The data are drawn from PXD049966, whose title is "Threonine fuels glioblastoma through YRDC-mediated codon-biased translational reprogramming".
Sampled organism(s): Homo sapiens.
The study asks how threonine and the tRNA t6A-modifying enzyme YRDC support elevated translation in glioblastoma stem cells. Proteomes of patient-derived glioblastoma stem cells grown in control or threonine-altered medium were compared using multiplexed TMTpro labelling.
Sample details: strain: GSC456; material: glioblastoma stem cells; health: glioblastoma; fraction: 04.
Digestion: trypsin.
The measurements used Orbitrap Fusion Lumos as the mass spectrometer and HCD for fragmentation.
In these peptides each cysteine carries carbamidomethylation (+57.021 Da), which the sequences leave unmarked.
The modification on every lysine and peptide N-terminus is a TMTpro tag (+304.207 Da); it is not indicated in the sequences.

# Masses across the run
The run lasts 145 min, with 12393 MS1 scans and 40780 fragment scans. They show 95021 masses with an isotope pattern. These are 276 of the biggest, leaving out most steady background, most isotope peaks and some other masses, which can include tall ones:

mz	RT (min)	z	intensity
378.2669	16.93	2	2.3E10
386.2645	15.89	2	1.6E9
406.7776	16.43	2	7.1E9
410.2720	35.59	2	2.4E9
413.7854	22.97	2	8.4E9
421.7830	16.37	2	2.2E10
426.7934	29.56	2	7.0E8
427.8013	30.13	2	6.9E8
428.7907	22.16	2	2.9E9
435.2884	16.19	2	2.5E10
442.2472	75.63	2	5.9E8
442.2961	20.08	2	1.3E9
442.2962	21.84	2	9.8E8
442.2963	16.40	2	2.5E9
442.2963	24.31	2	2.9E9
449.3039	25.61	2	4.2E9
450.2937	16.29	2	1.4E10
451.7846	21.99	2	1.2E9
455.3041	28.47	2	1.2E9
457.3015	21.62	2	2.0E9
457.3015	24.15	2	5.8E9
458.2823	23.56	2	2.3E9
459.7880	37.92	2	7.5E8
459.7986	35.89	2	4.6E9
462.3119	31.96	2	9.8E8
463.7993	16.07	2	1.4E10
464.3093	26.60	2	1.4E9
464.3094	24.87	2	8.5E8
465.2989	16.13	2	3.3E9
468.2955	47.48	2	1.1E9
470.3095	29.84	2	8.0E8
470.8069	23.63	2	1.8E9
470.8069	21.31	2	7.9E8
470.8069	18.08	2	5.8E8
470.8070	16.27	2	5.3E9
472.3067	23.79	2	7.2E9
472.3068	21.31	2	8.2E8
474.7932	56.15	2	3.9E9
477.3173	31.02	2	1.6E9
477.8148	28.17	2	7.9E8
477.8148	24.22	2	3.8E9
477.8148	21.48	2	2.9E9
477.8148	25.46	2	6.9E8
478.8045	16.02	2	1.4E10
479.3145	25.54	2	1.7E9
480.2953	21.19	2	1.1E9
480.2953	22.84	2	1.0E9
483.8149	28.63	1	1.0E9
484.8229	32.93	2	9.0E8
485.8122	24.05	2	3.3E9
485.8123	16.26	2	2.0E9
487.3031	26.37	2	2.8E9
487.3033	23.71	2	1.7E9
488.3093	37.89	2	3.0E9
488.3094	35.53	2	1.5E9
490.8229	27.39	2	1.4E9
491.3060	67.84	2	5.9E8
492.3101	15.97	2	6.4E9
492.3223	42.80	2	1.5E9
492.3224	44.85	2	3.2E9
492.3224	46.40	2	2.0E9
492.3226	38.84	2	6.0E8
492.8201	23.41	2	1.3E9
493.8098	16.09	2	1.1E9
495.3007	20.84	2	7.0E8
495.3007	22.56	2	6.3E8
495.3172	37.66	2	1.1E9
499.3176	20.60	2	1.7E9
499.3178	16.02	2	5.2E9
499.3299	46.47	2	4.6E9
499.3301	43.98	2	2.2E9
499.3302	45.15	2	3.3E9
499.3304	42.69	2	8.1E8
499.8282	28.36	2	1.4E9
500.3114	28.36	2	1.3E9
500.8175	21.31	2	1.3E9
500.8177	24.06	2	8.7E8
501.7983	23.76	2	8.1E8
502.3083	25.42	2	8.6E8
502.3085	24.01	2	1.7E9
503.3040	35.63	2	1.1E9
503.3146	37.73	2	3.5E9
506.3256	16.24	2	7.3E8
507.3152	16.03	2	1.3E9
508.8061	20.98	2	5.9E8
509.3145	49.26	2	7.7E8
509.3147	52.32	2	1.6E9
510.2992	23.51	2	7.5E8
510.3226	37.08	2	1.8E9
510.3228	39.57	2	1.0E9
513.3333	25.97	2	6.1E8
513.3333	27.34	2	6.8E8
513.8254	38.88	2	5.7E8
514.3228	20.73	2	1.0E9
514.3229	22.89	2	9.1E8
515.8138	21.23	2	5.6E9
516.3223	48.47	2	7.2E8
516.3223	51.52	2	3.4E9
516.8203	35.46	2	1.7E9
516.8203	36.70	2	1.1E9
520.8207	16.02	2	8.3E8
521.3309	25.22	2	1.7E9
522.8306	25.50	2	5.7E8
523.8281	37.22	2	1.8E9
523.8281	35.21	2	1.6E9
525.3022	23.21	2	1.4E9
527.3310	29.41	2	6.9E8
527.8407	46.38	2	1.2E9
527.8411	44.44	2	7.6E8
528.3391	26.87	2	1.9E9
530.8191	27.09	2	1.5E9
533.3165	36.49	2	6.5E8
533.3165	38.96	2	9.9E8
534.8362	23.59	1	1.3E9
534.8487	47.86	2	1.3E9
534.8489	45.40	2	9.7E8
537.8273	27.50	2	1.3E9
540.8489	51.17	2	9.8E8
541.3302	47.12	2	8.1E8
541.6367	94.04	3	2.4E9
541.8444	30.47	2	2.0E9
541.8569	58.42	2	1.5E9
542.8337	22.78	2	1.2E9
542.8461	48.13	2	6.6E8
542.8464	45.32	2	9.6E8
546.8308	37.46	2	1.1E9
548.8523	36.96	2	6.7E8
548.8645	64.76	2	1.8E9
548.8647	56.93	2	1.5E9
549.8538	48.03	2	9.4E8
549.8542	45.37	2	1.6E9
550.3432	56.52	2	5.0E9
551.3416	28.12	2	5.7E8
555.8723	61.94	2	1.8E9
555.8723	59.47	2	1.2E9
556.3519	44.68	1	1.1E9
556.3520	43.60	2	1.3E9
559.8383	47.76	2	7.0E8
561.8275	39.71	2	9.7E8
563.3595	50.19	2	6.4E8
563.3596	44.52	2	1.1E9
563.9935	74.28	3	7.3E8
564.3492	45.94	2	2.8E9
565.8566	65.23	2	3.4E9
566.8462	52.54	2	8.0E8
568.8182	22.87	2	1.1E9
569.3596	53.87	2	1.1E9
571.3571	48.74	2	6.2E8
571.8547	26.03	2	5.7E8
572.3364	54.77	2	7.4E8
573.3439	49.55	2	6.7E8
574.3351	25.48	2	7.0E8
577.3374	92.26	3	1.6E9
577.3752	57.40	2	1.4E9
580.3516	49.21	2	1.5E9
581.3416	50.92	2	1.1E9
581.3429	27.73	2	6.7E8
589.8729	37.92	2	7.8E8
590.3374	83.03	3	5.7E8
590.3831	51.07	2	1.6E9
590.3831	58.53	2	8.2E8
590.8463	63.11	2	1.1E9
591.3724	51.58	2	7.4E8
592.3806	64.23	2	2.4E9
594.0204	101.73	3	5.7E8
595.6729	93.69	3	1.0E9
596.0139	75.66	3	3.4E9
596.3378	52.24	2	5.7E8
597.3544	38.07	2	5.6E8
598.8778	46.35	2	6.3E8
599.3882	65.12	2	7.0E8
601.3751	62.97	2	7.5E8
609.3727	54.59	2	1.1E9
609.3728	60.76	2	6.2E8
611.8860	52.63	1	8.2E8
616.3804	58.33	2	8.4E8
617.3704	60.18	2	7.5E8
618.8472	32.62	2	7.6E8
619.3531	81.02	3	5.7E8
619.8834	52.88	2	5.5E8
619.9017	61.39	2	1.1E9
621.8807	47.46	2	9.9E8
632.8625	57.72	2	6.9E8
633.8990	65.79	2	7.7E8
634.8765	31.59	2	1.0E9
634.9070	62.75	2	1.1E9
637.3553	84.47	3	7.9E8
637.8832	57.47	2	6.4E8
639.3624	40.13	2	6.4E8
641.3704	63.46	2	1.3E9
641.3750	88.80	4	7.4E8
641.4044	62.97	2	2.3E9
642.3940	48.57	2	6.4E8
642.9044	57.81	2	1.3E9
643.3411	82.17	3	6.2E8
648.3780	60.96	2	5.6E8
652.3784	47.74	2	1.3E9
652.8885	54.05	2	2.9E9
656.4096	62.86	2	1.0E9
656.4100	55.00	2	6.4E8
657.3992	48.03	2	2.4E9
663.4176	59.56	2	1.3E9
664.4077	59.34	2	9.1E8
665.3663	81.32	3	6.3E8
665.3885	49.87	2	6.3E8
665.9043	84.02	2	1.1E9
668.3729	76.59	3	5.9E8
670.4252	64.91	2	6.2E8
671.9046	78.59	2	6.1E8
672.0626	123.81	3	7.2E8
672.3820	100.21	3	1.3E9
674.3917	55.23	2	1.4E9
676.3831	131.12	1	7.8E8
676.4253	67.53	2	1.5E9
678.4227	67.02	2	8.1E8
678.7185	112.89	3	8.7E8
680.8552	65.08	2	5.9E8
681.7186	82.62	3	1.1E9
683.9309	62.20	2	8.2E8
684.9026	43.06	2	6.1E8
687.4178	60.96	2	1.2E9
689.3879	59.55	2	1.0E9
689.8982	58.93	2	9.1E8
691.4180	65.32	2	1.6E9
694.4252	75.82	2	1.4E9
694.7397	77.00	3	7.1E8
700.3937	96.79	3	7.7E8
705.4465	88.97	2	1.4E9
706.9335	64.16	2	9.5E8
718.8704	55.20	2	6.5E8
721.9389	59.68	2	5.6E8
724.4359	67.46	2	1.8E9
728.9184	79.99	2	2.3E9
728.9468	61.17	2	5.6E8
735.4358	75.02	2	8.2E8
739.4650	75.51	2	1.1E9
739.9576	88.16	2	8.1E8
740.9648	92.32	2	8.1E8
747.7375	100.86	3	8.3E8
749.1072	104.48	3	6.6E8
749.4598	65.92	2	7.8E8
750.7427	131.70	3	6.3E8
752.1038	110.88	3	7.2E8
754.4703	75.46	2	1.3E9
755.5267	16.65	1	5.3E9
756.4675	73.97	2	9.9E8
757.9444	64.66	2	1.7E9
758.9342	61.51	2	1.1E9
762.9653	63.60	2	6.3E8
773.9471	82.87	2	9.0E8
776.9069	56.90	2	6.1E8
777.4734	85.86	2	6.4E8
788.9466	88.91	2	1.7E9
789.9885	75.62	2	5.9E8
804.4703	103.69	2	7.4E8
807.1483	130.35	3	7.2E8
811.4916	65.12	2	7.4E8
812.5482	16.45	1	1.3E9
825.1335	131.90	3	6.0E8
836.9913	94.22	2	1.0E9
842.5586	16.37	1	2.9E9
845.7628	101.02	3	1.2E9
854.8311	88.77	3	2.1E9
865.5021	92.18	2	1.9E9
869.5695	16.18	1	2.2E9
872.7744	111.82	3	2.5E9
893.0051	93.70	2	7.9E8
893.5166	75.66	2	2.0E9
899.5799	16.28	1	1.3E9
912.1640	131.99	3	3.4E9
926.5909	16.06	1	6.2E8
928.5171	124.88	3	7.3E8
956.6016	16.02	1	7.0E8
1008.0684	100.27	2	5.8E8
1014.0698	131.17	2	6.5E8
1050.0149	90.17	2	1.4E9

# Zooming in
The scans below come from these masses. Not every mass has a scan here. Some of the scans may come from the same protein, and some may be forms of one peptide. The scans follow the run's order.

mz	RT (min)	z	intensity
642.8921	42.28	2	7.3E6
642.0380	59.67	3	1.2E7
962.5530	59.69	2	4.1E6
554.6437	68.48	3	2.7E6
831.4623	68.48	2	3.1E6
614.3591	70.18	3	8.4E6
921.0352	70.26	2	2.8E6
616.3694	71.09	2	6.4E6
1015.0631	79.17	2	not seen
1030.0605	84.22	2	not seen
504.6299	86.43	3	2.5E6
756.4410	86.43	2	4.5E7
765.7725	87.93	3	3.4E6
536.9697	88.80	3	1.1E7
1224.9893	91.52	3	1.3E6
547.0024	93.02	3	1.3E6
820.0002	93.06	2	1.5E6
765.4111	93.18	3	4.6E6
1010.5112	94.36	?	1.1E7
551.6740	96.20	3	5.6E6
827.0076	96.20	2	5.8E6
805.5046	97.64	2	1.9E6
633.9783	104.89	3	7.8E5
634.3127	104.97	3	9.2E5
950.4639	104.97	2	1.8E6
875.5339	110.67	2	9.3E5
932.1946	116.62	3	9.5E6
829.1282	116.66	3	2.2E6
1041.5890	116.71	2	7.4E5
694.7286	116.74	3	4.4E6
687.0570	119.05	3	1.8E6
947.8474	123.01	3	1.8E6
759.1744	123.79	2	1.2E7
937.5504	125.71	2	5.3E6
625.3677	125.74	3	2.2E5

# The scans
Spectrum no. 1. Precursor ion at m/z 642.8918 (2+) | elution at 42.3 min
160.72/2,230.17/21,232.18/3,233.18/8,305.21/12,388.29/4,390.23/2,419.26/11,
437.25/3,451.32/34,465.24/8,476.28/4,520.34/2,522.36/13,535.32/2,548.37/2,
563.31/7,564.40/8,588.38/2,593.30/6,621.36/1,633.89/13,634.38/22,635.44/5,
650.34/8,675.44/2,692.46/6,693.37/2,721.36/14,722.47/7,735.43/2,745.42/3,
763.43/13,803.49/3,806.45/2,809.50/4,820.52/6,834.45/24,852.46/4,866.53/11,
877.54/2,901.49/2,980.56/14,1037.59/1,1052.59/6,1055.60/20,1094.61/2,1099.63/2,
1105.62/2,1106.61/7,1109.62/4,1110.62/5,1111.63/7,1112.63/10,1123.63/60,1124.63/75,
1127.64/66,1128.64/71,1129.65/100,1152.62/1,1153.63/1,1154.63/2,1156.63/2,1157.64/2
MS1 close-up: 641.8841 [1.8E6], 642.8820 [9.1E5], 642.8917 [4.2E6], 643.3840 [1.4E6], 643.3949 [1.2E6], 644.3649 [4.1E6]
First choice: NGSSLAK 99%
Annotation: 305.21 = tag ion, 419.26 = b1+, 451.32 = y1+, 476.28 = b2+, 522.36 = y2+, 535.32 = a3+, 563.31 = b3+, 633.89 = parent-H2O++, 634.38 = parent-NH3++, 635.44 = y3+, 650.34 = b4+, 722.47 = y4+, 735.43 = a5+, 745.42 = b5-H2O+, 763.43 = b5+, 809.50 = y5+, 834.45 = b6+, 866.53 = y6+

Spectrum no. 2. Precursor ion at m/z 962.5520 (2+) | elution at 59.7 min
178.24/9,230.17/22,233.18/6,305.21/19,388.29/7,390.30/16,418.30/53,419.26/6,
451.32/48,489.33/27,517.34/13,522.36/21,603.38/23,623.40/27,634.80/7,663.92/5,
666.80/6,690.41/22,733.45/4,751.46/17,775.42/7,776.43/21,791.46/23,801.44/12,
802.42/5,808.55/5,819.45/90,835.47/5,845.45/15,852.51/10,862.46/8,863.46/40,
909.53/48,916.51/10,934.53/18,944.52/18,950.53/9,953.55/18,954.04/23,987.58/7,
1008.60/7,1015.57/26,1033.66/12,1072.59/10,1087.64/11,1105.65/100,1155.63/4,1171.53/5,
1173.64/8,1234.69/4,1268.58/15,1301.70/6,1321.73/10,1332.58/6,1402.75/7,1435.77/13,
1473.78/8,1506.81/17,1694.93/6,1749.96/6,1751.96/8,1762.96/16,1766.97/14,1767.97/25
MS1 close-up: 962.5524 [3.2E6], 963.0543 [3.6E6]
First choice: LANSEPVGTQTAK 99%
Annotation: 305.21 = tag ion, 390.30 = a1+, 418.30 = b1+, 451.32 = y1+, 489.33 = b2+, 522.36 = y2+, 603.38 = b3+, 623.40 = y3+, 690.41 = b4+, 733.45 = y4-H2O+, 751.46 = y4+, 791.46 = a5+, 801.44 = b5-H2O+, 802.42 = b5-NH3+, 819.45 = b5+, 852.51 = y5+, 909.53 = y6+, 916.51 = b6+, 953.55 = parent-H2O++, 954.04 = parent-NH3++, 987.58 = a7+, 1008.60 = y7+, 1015.57 = b7+, 1072.59 = b8+, 1087.64 = y8-H2O+, 1105.65 = y8+, 1155.63 = b9-H2O+, 1173.64 = b9+, 1234.69 = y9+, 1301.70 = b10+, 1321.73 = y10+, 1402.75 = b11+, 1435.77 = y11+, 1473.78 = b12+, 1506.81 = y12+

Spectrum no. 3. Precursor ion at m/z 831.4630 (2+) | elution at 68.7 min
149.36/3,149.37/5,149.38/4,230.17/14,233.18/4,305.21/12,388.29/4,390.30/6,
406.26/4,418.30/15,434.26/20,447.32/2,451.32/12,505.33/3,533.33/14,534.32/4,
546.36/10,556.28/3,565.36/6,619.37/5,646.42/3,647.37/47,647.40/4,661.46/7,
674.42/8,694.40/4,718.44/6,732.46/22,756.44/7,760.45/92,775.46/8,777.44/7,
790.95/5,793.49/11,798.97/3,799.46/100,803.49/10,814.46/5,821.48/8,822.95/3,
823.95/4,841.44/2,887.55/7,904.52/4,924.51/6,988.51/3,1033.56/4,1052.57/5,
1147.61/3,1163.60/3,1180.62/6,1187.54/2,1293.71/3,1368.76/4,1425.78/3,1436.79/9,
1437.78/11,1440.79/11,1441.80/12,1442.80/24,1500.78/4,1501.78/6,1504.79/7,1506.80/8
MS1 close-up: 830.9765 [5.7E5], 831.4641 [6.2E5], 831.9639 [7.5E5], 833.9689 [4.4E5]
First choice: LQQFM[Oxidation]ENK 90%
Annotation: 305.21 = tag ion, 390.30 = a1+, 418.30 = b1+, 451.32 = y1+, 546.36 = b2+, 565.36 = y2+, 646.42 = a3+, 674.42 = b3+, 694.40 = y3+, 777.44 = y4-CH4SO+, 793.49 = a4+, 799.46 = parent-CH4SO++, 821.48 = b4+, 822.95 = parent-NH3++, 841.44 = y4+, 904.52 = b5-CH4SO+, 924.51 = y5-CH4SO+, 988.51 = y5+, 1033.56 = b6-CH4SO+, 1052.57 = y6-CH4SO+, 1147.61 = b7-CH4SO+, 1180.62 = y7-CH4SO+

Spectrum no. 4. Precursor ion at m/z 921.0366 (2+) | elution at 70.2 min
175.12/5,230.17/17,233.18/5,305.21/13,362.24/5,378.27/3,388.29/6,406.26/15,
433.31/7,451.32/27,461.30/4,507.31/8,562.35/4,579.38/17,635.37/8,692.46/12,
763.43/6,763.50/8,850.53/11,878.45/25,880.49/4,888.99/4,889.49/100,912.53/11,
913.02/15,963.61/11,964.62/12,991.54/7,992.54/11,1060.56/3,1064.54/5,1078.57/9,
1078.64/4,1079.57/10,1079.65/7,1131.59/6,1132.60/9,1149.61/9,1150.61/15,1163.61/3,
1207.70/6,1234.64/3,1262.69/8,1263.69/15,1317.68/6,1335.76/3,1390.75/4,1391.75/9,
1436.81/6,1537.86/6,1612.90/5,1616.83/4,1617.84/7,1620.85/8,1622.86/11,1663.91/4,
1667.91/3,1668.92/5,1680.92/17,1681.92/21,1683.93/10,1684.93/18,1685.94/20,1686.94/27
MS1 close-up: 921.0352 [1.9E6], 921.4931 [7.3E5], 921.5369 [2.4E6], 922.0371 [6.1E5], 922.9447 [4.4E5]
First choice: TTQQDLSALQK 99%
Annotation: 305.21 = tag ion, 378.27 = a1+, 406.26 = b1+, 433.31 = y1-H2O+, 451.32 = y1+, 507.31 = b2+, 562.35 = y2-NH3+, 579.38 = y2+, 635.37 = b3+, 692.46 = y3+, 763.43 = b4+, 763.50 = y4+, 850.53 = y5+, 878.45 = b5+, 912.53 = parent-NH3++, 963.61 = y6+, 964.62 = y6+ M+1, 991.54 = b6+, 1060.56 = b7-H2O+, 1078.57 = b7+, 1078.64 = y7+, 1079.57 = b7+ M+1, 1131.59 = b8-H2O+, 1149.61 = b8+, 1262.69 = b9+, 1390.75 = b10+

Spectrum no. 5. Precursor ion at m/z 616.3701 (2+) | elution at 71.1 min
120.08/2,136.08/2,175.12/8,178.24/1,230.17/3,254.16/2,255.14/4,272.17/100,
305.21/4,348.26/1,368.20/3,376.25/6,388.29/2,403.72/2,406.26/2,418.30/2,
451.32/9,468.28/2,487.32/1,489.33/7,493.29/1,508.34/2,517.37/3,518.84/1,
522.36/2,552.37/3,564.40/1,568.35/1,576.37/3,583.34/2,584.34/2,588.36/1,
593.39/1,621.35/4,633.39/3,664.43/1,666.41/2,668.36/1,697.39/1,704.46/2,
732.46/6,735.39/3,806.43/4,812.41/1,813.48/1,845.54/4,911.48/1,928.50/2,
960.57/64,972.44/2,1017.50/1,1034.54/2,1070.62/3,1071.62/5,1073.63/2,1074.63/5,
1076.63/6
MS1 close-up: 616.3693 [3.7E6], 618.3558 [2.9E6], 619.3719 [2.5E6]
First choice: AISGVLDPR 99%
Annotation: 175.12 = y1+, 254.16 = y2-H2O+, 255.14 = y2-NH3+, 272.17 = y2+, 305.21 = tag ion, 348.26 = a1+, 376.25 = b1+, 489.33 = b2+, 576.37 = b3+, 633.39 = b4+, 704.46 = a5+, 732.46 = b5+, 845.54 = b6+, 960.57 = b7+

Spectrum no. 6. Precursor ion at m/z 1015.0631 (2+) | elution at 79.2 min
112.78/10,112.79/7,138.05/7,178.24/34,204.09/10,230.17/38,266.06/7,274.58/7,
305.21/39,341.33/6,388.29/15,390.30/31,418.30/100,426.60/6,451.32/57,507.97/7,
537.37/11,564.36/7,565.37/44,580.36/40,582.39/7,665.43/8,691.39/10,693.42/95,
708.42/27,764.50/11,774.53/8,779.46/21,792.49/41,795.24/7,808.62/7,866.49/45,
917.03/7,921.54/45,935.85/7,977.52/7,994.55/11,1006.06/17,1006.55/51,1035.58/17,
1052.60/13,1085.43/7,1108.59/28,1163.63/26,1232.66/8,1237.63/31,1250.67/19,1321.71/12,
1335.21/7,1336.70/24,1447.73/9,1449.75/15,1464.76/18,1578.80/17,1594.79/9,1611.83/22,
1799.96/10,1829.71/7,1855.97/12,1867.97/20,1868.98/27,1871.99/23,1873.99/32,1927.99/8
First choice: LFQVENQSAQEK 99%
Annotation: 305.21 = tag ion, 390.30 = a1+, 418.30 = b1+, 451.32 = y1+, 537.37 = a2+, 565.37 = b2+, 580.36 = y2+, 665.43 = a3+, 691.39 = y3-NH3+, 693.42 = b3+, 708.42 = y3+, 764.50 = a4+, 779.46 = y4+, 792.49 = b4+, 866.49 = y5+, 921.54 = b5+, 977.52 = y6-NH3+, 994.55 = y6+, 1006.06 = parent-H2O++, 1006.55 = parent-NH3++, 1035.58 = b6+, 1108.59 = y7+, 1163.63 = b7+, 1232.66 = b8-H2O+, 1237.63 = y8+, 1250.67 = b8+, 1321.71 = b9+, 1336.70 = y9+, 1447.73 = y10-NH3+, 1449.75 = b10+, 1464.76 = y10+, 1578.80 = b11+, 1594.79 = y11-NH3+, 1611.83 = y11+

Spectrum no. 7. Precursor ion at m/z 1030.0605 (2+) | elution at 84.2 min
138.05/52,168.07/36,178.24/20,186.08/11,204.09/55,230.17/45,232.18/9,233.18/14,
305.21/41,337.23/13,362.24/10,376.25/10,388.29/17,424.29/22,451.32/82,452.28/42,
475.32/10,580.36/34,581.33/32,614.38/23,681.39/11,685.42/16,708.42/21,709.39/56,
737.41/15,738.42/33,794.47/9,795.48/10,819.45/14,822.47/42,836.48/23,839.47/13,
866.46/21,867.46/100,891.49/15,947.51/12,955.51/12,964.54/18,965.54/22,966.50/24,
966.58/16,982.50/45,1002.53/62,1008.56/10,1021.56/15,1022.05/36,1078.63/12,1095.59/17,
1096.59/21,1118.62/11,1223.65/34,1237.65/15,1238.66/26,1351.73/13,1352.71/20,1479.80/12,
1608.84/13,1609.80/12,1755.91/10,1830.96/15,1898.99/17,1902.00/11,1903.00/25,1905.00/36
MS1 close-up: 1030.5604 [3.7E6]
First choice: FEQLCLQQQEK 99%
Annotation: 305.21 = tag ion, 424.29 = a1+, 451.32 = y1+, 452.28 = b1+, 580.36 = y2+, 581.33 = b2+, 681.39 = a3+, 708.42 = y3+, 709.39 = b3+, 794.47 = a4+, 819.45 = y4-NH3+, 822.47 = b4+, 836.48 = y4+, 947.51 = y5-NH3+, 964.54 = y5+, 965.54 = y5+ M+1, 982.50 = b5+, 1021.56 = parent-NH3++, 1095.59 = b6+, 1096.59 = b6+ M+1, 1223.65 = b7+, 1237.65 = y7+

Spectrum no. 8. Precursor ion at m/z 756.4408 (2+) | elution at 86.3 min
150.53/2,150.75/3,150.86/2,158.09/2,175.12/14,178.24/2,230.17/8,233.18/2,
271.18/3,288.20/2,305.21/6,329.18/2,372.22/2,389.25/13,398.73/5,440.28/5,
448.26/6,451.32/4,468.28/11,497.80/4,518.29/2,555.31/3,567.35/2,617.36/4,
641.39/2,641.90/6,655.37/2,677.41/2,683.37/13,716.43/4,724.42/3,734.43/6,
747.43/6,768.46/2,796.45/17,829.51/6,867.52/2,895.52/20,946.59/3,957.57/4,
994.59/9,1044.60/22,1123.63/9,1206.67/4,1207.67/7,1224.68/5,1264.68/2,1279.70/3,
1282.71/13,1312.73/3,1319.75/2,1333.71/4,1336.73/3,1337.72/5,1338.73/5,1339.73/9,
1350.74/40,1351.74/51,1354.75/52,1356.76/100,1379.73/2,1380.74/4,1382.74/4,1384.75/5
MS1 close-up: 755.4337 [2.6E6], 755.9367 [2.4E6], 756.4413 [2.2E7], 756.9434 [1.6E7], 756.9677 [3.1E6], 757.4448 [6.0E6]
First choice: YSQLVVETIR 99%
Annotation: 158.09 = y1-NH3+, 175.12 = y1+, 271.18 = y2-NH3+, 288.20 = y2+, 305.21 = tag ion, 329.18 = int SQL, 372.22 = y3-NH3+, 389.25 = y3+, 440.28 = a1+, 468.28 = b1+, 518.29 = y4+, 555.31 = b2+, 617.36 = y5+, 655.37 = a3+, 683.37 = b3+, 716.43 = y6+, 747.43 = parent-H2O++, 768.46 = a4+, 796.45 = b4+, 829.51 = y7+, 867.52 = a5+, 895.52 = b5+, 957.57 = y8+, 994.59 = b6+, 1044.60 = y9+, 1123.63 = b7+, 1206.67 = b8-H2O+, 1224.68 = b8+, 1319.75 = b9-H2O+

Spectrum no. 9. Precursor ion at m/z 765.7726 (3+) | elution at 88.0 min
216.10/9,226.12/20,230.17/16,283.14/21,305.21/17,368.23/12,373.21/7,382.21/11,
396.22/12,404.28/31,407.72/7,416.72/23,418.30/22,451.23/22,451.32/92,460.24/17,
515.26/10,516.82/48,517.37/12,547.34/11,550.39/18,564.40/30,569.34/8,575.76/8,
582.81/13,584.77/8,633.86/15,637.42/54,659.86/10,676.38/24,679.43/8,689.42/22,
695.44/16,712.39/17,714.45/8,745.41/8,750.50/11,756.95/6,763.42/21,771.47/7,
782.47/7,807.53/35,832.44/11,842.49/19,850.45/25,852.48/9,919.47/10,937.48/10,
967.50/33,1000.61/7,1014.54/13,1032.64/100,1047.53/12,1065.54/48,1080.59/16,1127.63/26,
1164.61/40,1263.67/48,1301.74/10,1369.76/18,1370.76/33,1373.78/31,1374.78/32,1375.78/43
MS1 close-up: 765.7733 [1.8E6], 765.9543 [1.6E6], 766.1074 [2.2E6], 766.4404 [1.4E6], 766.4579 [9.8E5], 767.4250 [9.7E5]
First choice: IEESSSQVVPQGISVK 99%
Annotation: 216.10 = int SQ, 226.12 = int PQ, 283.14 = int PQG, 305.21 = tag ion, 382.21 = int VPQG, 396.22 = int PQGI, 418.30 = b1+, 451.32 = y1+, 516.82 = y7++, 547.34 = b2+, 550.39 = y2+, 637.42 = y3+, 676.38 = b3+, 745.41 = b4-H2O+, 750.50 = y4+, 763.42 = b4+, 807.53 = y5+, 832.44 = b5-H2O+, 850.45 = b5+, 919.47 = b6-H2O+, 937.48 = b6+, 1032.64 = y7+, 1047.53 = b7-H2O+, 1065.54 = b7+, 1164.61 = b8+, 1263.67 = b9+

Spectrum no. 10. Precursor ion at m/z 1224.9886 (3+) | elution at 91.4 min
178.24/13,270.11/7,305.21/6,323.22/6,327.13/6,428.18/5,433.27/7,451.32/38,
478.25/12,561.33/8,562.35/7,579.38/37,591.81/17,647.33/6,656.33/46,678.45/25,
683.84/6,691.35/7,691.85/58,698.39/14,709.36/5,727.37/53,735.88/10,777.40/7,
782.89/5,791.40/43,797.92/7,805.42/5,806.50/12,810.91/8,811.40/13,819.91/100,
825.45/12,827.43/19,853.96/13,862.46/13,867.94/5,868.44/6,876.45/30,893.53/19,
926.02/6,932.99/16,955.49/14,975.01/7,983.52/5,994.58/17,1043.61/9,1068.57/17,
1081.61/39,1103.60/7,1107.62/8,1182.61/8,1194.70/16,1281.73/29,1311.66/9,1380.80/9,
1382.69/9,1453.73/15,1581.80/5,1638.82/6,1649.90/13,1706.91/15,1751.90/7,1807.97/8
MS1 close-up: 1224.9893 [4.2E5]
First choice: QQHEQLNEAAQGILTGPGDVSLSTSQVQK isolated at M+1 99%
Annotation: 270.11 = int PGD, 305.21 = tag ion, 327.13 = int GPGD, 433.27 = b1+, 451.32 = y1+, 478.25 = b5++, 561.33 = b2+, 562.35 = y2-NH3+, 579.38 = y2+, 591.81 = b7++, 647.33 = b8-H2O++, 656.33 = b8++, 678.45 = y3+, 691.85 = b9++, 698.39 = b3+, 727.37 = b10++, 782.89 = b11-NH3++, 791.40 = b11++, 806.50 = y4+, 810.91 = b12-H2O++, 811.40 = b12-NH3++, 819.91 = b12++, 825.45 = y13++, 827.43 = b4+, 853.96 = y14++, 867.94 = b13-NH3++, 868.44 = b13-NH3++ M+1, 876.45 = b13++, 893.53 = y5+, 932.99 = b14++, 955.49 = b5+, 975.01 = b15-NH3++, 983.52 = b15++, 994.58 = y6+, 1068.57 = b6+, 1081.61 = y7+, 1182.61 = b7+, 1194.70 = y8+, 1281.73 = y9+, 1311.66 = b8+, 1380.80 = y10+, 1382.69 = b9+, 1453.73 = b10+, 1581.80 = b11+, 1638.82 = b12+, 1649.90 = y13+, 1706.91 = y14+, 1751.90 = b13+, 1807.97 = y15+

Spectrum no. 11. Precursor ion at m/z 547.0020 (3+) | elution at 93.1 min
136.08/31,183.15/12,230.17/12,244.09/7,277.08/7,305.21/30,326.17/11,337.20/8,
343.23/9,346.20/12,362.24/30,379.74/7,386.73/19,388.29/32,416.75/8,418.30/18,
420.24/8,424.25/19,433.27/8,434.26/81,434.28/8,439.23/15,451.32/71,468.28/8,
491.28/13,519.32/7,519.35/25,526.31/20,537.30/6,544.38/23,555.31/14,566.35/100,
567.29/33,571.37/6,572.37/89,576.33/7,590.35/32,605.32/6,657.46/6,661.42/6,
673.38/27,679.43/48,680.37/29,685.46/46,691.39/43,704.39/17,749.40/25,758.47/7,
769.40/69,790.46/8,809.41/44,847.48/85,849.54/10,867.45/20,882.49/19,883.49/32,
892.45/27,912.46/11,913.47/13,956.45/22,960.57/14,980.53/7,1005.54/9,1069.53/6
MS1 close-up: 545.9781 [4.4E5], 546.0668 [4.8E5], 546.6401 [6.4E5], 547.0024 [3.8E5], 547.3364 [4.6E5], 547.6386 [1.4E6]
First choice: DAVTVGLLDK 99%
Annotation: 305.21 = tag ion, 420.24 = b1+, 451.32 = y1+, 491.28 = b2+, 566.35 = y2+, 590.35 = b3+, 661.42 = y3-H2O+, 673.38 = b4-H2O+, 679.43 = y3+, 691.39 = b4+, 790.46 = b5+, 847.48 = b6+, 849.54 = y5+, 960.57 = b7+

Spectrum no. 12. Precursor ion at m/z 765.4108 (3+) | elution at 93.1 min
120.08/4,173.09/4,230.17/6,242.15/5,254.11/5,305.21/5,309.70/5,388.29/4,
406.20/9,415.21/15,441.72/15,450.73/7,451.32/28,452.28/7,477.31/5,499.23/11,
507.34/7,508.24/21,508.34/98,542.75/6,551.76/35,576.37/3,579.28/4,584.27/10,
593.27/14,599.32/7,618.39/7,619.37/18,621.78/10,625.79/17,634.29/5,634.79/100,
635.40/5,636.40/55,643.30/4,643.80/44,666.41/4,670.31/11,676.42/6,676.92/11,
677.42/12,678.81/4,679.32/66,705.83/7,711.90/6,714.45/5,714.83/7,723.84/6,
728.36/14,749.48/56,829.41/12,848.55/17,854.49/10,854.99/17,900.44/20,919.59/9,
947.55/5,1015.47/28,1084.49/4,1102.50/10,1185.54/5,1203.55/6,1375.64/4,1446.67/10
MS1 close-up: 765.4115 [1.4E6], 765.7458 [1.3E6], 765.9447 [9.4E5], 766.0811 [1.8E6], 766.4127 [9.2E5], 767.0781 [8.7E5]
First choice: FM[Oxidation]ETADSTTAAVLQGK 99%
Annotation: 120.08 = immonium F, 173.09 = int TA, 242.15 = int LQ, 305.21 = tag ion, 451.32 = y1+, 452.28 = b1+, 508.34 = y2+, 599.32 = b2+, 618.39 = y3-H2O+, 619.37 = y3-NH3+, 636.40 = y3+, 728.36 = b3+, 749.48 = y4+, 829.41 = b4+, 848.55 = y5+, 900.44 = b5+, 919.59 = y6+, 1015.47 = b6+, 1084.49 = b7-H2O+, 1102.50 = b7+, 1185.54 = b8-H2O+, 1203.55 = b8+, 1375.64 = b10+, 1446.67 = b11+

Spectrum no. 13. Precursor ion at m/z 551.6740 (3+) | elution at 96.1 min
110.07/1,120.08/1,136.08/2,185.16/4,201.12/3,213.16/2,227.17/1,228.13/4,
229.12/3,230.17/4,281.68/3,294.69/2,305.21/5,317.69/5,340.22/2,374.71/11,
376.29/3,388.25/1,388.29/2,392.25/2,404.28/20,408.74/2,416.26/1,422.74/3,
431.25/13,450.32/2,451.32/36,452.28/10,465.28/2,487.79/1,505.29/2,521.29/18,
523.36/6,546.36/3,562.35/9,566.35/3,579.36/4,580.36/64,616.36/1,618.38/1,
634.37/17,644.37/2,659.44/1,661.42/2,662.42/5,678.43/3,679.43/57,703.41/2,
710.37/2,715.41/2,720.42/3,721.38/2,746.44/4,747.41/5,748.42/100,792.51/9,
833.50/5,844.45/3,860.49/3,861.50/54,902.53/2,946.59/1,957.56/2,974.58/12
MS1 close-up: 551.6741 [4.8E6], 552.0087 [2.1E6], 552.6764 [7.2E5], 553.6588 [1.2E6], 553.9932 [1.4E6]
First choice: SELNLLVEK 99%
Annotation: 185.16 = int LV-CO, 201.12 = int VE-CO, 213.16 = int LV, 227.17 = int LL, 228.13 = int LN, 229.12 = int VE, 281.68 = y2-H2O++, 305.21 = tag ion, 340.22 = y3++, 388.25 = y4-NH3++, 392.25 = b1+, 451.32 = y1+, 521.29 = b2+, 562.35 = y2-H2O+, 580.36 = y2+, 616.36 = b3-H2O+, 634.37 = b3+, 661.42 = y3-H2O+, 679.43 = y3+, 720.42 = a4+, 748.42 = b4+, 792.51 = y4+, 833.50 = a5+, 861.50 = b5+, 946.59 = a6+, 957.56 = b6-NH3+, 974.58 = b6+

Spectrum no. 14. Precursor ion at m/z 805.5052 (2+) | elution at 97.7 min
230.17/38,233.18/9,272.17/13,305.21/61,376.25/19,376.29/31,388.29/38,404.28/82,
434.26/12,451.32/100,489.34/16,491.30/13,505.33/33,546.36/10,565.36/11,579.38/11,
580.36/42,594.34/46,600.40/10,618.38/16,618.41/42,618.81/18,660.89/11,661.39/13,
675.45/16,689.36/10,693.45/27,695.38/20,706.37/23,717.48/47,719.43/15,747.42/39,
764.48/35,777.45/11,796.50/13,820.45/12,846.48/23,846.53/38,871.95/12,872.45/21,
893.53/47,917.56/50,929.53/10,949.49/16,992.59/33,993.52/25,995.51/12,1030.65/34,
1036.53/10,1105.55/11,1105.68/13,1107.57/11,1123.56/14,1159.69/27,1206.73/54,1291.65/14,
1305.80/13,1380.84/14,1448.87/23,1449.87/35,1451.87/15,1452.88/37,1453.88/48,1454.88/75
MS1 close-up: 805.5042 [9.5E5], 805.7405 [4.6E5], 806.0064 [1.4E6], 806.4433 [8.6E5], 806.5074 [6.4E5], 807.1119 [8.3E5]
First choice: VTLVEAIEK 99%
Annotation: 305.21 = tag ion, 376.29 = a1+, 404.28 = b1+, 451.32 = y1+, 505.33 = b2+, 580.36 = y2+, 600.40 = b3-H2O+, 618.41 = b3+, 693.45 = y3+, 717.48 = b4+, 764.48 = y4+, 796.50 = parent-H2O++, 846.53 = b5+, 893.53 = y5+, 917.56 = b6+, 992.59 = y6+, 1030.65 = b7+, 1105.68 = y7+, 1159.69 = b8+, 1206.73 = y8+

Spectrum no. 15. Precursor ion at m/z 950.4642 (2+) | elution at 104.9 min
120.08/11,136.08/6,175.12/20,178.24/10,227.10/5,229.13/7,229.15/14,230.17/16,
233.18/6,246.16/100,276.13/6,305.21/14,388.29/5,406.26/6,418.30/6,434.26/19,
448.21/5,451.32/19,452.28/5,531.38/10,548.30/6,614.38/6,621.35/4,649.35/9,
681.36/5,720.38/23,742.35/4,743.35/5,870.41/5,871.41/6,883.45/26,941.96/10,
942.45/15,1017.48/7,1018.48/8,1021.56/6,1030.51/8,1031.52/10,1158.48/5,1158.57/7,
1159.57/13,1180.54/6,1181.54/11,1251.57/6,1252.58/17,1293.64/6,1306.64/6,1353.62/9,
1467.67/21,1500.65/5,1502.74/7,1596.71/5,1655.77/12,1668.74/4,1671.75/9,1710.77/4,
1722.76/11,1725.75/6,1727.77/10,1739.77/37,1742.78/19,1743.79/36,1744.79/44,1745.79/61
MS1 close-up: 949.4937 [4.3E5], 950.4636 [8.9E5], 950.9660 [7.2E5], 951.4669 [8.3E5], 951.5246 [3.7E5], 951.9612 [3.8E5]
First choice: ENTAYFQFFSDAR 99%
Annotation: 120.08 = immonium F, 136.08 = immonium Y, 175.12 = y1+, 229.13 = y2-NH3+, 246.16 = y2+, 305.21 = tag ion, 406.26 = a1+, 434.26 = b1+, 448.21 = y4+, 548.30 = b2+, 621.35 = a3+, 649.35 = b3+, 720.38 = b4+, 742.35 = y6+, 870.41 = y7+, 883.45 = b5+, 941.96 = parent-NH3++, 942.45 = parent-NH3++ M+1, 1017.48 = y8+, 1018.48 = y8+ M+1, 1030.51 = b6+, 1158.57 = b7+, 1180.54 = y9+, 1251.57 = y10+

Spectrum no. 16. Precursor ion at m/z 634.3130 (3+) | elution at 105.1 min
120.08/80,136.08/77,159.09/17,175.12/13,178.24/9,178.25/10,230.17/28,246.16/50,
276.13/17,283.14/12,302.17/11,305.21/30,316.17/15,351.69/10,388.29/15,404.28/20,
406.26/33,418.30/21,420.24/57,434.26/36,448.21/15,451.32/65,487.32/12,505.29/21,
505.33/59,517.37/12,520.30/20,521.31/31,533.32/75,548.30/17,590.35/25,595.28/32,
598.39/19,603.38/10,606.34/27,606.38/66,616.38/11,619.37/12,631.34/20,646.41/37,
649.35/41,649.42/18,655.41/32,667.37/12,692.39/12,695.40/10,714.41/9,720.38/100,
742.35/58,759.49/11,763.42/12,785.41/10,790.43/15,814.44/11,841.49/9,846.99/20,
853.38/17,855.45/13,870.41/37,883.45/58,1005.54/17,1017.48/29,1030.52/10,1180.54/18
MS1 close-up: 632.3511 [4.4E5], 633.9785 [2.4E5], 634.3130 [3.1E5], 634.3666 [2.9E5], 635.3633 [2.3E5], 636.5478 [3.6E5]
First choice: ENTAYFQFFSDAR isolated at M+1 99%
Annotation: 120.08 = immonium F, 136.08 = immonium Y, 175.12 = y1+, 246.16 = y2+, 276.13 = int FQ, 305.21 = tag ion, 406.26 = a1+, 434.26 = b1+, 448.21 = y4+, 520.30 = a2+, 521.31 = a2+ M+1, 548.30 = b2+, 595.28 = y5+, 631.34 = b3-H2O+, 649.35 = b3+, 692.39 = a4+, 720.38 = b4+, 742.35 = y6+, 853.38 = y7-NH3+, 855.45 = a5+, 870.41 = y7+, 883.45 = b5+, 1017.48 = y8+, 1030.52 = b6+, 1180.54 = y9+

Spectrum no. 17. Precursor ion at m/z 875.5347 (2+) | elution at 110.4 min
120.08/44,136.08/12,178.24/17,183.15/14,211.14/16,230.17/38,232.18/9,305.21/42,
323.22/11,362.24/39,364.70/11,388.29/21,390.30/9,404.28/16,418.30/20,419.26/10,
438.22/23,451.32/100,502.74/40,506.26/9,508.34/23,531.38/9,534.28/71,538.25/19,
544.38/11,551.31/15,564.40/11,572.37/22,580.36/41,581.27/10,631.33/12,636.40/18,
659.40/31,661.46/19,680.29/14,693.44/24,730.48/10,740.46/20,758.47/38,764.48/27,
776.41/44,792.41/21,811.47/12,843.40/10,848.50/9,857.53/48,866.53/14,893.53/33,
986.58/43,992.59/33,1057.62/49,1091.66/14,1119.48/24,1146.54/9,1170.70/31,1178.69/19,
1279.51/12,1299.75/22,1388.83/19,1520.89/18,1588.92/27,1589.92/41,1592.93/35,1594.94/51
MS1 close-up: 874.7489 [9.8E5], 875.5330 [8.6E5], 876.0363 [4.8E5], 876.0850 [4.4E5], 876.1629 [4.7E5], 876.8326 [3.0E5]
First choice: GPLSVVEAIEK 99%
Annotation: 183.15 = int PL-CO, 211.14 = int PL, 305.21 = tag ion, 362.24 = b1+, 451.32 = y1+, 544.38 = a3+, 572.37 = b3+, 580.36 = y2+, 659.40 = b4+, 693.44 = y3+, 730.48 = a5+, 740.46 = b5-H2O+, 758.47 = b5+, 764.48 = y4+, 857.53 = b6+, 866.53 = parent-H2O++, 893.53 = y5+, 986.58 = b7+, 992.59 = y6+, 1057.62 = b8+, 1091.66 = y7+, 1170.70 = b9+, 1178.69 = y8+, 1299.75 = b10+, 1388.83 = y10+

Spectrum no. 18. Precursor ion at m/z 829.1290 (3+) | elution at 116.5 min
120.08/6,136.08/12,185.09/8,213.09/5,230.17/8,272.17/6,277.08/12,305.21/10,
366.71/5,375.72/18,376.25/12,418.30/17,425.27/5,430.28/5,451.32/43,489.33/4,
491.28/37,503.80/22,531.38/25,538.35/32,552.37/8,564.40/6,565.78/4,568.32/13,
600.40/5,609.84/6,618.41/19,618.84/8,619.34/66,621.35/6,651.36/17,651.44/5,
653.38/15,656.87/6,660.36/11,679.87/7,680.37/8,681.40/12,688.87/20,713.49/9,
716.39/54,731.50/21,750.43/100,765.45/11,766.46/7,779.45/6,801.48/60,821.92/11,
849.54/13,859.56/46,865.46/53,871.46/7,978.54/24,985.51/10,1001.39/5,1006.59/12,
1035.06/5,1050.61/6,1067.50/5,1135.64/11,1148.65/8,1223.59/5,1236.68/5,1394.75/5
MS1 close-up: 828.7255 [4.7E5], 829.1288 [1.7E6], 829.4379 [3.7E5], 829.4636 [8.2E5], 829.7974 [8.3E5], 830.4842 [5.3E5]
First choice: LISLQM[Oxidation]ETTGLIDPDSK 99%
Annotation: 185.09 = int DP-CO, 213.09 = int DP, 277.08 = int M[Oxidation]E, 305.21 = tag ion, 366.71 = y4-H2O++, 375.72 = y4++, 418.30 = b1+, 451.32 = y1+, 531.38 = b2+, 538.35 = y2+, 600.40 = b3-H2O+, 618.41 = b3+, 653.38 = y3+, 713.49 = b4-H2O+, 731.50 = b4+, 750.43 = y4+, 859.56 = b5+, 865.46 = y5+, 978.54 = y6+, 1006.59 = b6+, 1135.64 = b7+, 1148.65 = y8+, 1236.68 = b8+, 1394.75 = b10+

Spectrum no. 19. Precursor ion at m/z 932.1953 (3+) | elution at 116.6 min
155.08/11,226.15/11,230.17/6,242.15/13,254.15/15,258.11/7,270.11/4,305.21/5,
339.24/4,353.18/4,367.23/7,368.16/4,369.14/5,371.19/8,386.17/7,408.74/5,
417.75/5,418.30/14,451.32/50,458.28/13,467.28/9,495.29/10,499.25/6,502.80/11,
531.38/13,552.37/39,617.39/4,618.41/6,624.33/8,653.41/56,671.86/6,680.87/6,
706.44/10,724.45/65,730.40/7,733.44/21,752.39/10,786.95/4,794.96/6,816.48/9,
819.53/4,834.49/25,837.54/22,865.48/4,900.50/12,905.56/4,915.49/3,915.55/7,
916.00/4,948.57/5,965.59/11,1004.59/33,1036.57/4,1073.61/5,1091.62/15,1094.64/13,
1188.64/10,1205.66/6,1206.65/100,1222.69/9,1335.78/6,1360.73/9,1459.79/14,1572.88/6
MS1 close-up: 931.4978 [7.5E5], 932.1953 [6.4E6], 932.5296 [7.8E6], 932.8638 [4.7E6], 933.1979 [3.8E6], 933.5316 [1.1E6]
First choice: LLSDTVASDPGVLQEQLATTK 99%
Annotation: 155.08 = int PG, 242.15 = int LQ, 254.15 = int PGV, 258.11 = int QE, 270.11 = int DPG, 305.21 = tag ion, 353.18 = int LQE-H2O, 367.23 = int PGVL, 368.16 = int QEQ-H2O, 371.19 = int LQE, 386.17 = int QEQ, 418.30 = b1+, 451.32 = y1+, 495.29 = int PGVLQ, 499.25 = int LQEQ, 531.38 = b2+, 552.37 = y2+, 618.41 = b3+, 624.33 = int PGVLQE, 653.41 = y3+, 706.44 = y4-H2O+, 724.45 = y4+, 733.44 = b4+, 794.96 = y12++, 816.48 = b5-H2O+, 819.53 = y5-H2O+, 834.49 = b5+, 837.54 = y5+, 915.55 = b6-H2O+, 948.57 = y6-NH3+, 965.59 = y6+, 1004.59 = b7+, 1073.61 = b8-H2O+, 1091.62 = b8+, 1094.64 = y7+, 1188.64 = b9-H2O+, 1205.66 = y8-NH3+, 1206.65 = b9+, 1222.69 = y8+, 1335.78 = y9+, 1360.73 = b11+, 1459.79 = b12+, 1572.88 = b13+

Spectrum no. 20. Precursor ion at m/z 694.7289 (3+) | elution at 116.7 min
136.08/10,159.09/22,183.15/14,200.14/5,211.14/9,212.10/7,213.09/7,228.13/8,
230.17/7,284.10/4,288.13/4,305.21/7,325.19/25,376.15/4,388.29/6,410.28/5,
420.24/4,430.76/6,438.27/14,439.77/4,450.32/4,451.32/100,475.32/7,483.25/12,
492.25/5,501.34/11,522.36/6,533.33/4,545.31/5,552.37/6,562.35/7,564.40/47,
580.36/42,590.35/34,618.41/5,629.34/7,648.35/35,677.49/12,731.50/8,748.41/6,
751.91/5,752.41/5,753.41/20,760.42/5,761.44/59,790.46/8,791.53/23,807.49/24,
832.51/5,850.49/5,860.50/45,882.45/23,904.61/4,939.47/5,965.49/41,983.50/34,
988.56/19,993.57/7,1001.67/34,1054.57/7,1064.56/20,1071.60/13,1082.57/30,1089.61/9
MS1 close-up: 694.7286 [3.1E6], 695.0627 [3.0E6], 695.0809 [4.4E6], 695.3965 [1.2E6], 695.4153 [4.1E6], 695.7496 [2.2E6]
First choice: DLDLVQTWNLEK 99%
Annotation: 159.09 = immonium W, 200.14 = int VQ-CO, 228.13 = int VQ, 288.13 = int TW, 305.21 = tag ion, 420.24 = b1+, 451.32 = y1+, 533.33 = b2+, 562.35 = y2-H2O+, 580.36 = y2+, 648.35 = b3+, 761.44 = b4+, 790.46 = y4-NH3+, 807.49 = y4+, 832.51 = a5+, 860.50 = b5+, 988.56 = b6+, 993.57 = y5+, 1071.60 = b7-H2O+, 1089.61 = b7+

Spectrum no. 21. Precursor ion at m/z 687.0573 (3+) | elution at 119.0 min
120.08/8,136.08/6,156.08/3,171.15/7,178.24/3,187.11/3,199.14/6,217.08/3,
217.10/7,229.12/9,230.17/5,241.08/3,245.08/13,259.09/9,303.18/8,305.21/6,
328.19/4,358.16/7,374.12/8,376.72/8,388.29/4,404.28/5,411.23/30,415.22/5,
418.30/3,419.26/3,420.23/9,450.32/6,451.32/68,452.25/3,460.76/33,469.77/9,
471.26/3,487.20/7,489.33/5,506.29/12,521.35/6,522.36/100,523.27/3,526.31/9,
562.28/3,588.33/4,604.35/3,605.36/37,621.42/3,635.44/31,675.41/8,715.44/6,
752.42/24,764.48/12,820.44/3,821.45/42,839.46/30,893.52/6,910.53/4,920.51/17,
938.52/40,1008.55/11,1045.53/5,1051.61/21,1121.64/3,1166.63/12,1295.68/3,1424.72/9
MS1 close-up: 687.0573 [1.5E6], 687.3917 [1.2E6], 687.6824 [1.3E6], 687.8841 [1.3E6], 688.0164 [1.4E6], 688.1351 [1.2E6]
First choice: NSVFSVLDEEIAK 99%
Annotation: 120.08 = immonium F, 187.11 = int SV, 217.08 = int DE-CO, 229.12 = int LD, 241.08 = int EE-H2O, 245.08 = int DE, 259.09 = int EE, 305.21 = tag ion, 328.19 = int VLD, 358.16 = int LDE, 374.12 = int DEE, 415.22 = int SVLD, 419.26 = b1+, 451.32 = y1+, 487.20 = int LDEE, 506.29 = b2+, 522.36 = y2+, 588.33 = b3-NH3+, 605.36 = b3+, 635.44 = y3+, 752.42 = b4+, 764.48 = y4+, 821.45 = b5-H2O+, 839.46 = b5+, 893.52 = y5+, 910.53 = a6+, 920.51 = b6-H2O+, 938.52 = b6+, 1008.55 = y6+, 1051.61 = b7+, 1121.64 = y7+, 1166.63 = b8+, 1295.68 = b9+, 1424.72 = b10+

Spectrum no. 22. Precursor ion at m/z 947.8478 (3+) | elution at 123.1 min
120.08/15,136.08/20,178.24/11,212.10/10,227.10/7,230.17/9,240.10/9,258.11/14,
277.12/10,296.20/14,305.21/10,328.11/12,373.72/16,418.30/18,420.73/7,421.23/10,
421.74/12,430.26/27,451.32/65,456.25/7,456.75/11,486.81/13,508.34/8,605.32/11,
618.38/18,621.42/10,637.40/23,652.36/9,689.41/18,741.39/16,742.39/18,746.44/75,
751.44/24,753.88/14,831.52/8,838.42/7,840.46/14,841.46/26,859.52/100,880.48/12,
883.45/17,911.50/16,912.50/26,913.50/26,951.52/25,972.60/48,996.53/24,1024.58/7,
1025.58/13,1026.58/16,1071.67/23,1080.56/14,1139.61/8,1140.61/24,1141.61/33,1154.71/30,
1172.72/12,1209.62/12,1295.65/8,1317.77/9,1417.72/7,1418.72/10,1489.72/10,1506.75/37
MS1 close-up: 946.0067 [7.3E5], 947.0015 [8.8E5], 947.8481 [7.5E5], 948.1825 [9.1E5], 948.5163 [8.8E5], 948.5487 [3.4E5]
First choice: EALAGLLVTYPNSQEAENWK 99%
Annotation: 136.08 = immonium Y, 212.10 = int PN, 240.10 = int QE-H2O, 258.11 = int QE, 305.21 = tag ion, 451.32 = y1+, 618.38 = b3+, 637.40 = y2+, 689.41 = b4+, 746.44 = b5+, 751.44 = y3+, 753.88 = y10++, 831.52 = a6+, 859.52 = b6+, 880.48 = y4+, 951.52 = y5+, 972.60 = b7+, 1071.67 = b8+, 1080.56 = y6+, 1154.71 = b9-H2O+, 1172.72 = b9+, 1295.65 = y8+, 1317.77 = b10-H2O+, 1489.72 = y10-NH3+, 1506.75 = y10+

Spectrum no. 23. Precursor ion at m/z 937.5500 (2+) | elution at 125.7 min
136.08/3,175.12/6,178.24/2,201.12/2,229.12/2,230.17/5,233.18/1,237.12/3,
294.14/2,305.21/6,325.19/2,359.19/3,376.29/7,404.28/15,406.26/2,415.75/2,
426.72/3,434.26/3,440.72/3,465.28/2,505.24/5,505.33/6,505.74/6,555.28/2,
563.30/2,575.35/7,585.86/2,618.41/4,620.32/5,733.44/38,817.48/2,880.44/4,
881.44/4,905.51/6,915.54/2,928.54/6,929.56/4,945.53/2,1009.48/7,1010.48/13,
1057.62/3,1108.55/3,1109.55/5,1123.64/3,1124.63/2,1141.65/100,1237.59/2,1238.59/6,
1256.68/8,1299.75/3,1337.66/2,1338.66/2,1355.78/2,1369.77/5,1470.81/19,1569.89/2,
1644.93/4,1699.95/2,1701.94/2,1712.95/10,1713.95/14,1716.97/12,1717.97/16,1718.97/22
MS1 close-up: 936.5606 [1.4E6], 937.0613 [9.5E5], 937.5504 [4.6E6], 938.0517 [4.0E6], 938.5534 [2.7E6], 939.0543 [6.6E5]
First choice: VTLDPVQLESSLLR 99%
Annotation: 175.12 = y1+, 201.12 = int SL, 229.12 = int LD, 305.21 = tag ion, 325.19 = int PVQ, 376.29 = a1+, 404.28 = b1+, 505.33 = b2+, 575.35 = y5+, 618.41 = b3+, 733.44 = b4+, 817.48 = y7+, 928.54 = parent-H2O++, 929.56 = b6+, 945.53 = y8+, 1057.62 = b7+, 1123.64 = y10-H2O+, 1124.63 = y10-NH3+, 1141.65 = y10+, 1256.68 = y11+, 1299.75 = b9+, 1369.77 = y12+, 1470.81 = y13+

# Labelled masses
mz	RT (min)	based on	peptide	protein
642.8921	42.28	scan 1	NGSSLAK	H1-10
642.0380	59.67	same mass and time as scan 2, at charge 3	LANSEPVGTQTAK	MACF1
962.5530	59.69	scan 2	LANSEPVGTQTAK	MACF1
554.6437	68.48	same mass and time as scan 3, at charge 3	LQQFM[Oxidation]ENK	MACF1
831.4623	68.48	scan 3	LQQFM[Oxidation]ENK	MACF1
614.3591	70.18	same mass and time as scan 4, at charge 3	TTQQDLSALQK	MACF1
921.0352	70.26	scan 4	TTQQDLSALQK	MACF1
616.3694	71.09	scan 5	AISGVLDPR	MACF1
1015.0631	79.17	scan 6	LFQVENQSAQEK	MACF1
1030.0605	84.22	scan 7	FEQLCLQQQEK	MACF1
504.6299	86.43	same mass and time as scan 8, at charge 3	YSQLVVETIR	H1-10
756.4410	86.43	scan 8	YSQLVVETIR	H1-10
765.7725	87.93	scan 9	IEESSSQVVPQGISVK	MACF1
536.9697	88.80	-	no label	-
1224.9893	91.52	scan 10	QQHEQLNEAAQGILTGPGDVSLSTSQVQK isolated at M+1	MACF1
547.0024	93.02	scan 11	DAVTVGLLDK	MACF1
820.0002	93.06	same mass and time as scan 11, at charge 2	DAVTVGLLDK	MACF1
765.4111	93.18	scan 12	FM[Oxidation]ETADSTTAAVLQGK	MACF1
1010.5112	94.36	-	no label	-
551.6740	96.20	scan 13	SELNLLVEK	MACF1
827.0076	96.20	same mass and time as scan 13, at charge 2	SELNLLVEK	MACF1
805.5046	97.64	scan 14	VTLVEAIEK	MACF1
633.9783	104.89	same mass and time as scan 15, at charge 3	ENTAYFQFFSDAR	MACF1
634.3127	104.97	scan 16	ENTAYFQFFSDAR isolated at M+1	MACF1
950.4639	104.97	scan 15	ENTAYFQFFSDAR	MACF1
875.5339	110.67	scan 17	GPLSVVEAIEK	MACF1
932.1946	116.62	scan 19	LLSDTVASDPGVLQEQLATTK	MACF1
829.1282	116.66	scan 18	LISLQM[Oxidation]ETTGLIDPDSK	MACF1
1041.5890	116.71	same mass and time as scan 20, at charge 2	DLDLVQTWNLEK	MACF1
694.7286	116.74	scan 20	DLDLVQTWNLEK	MACF1
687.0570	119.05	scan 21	NSVFSVLDEEIAK	MACF1
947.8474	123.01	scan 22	EALAGLLVTYPNSQEAENWK	MACF1
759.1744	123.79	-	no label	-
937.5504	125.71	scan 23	VTLDPVQLESSLLR	MACF1
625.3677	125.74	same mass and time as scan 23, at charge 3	VTLDPVQLESSLLR	MACF1

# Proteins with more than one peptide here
- Scans 1 and 8: 2 peptides of Histone H1.10 (H1-10, Q92522). These scans cover residues 48-57 and 63-69 of its 213 residues.
- Scans 2, 3, 4, 5, 6, 7, 9, 10, 11, 12, 13, 14, 15, 16, 17, 18, 19, 20, 21, 22 and 23: 20 peptides of Microtubule-actin cross-linking factor 1, isoforms 1/2/3/4/5 (MACF1, Q9UPN3). These scans cover residues 784-796, 966-977, 1133-1141, 1211-1223, 1635-1645, 2374-2382, 2391-2400, 2464-2480, 2745-2753, 2819-2830, 3046-3061, 3644-3654, 4025-4045, 4179-4194, 4202-4212, 4233-4240, 4529-4548, 4632-4660, 4936-4949 and 5476-5488 of its 7388 residues.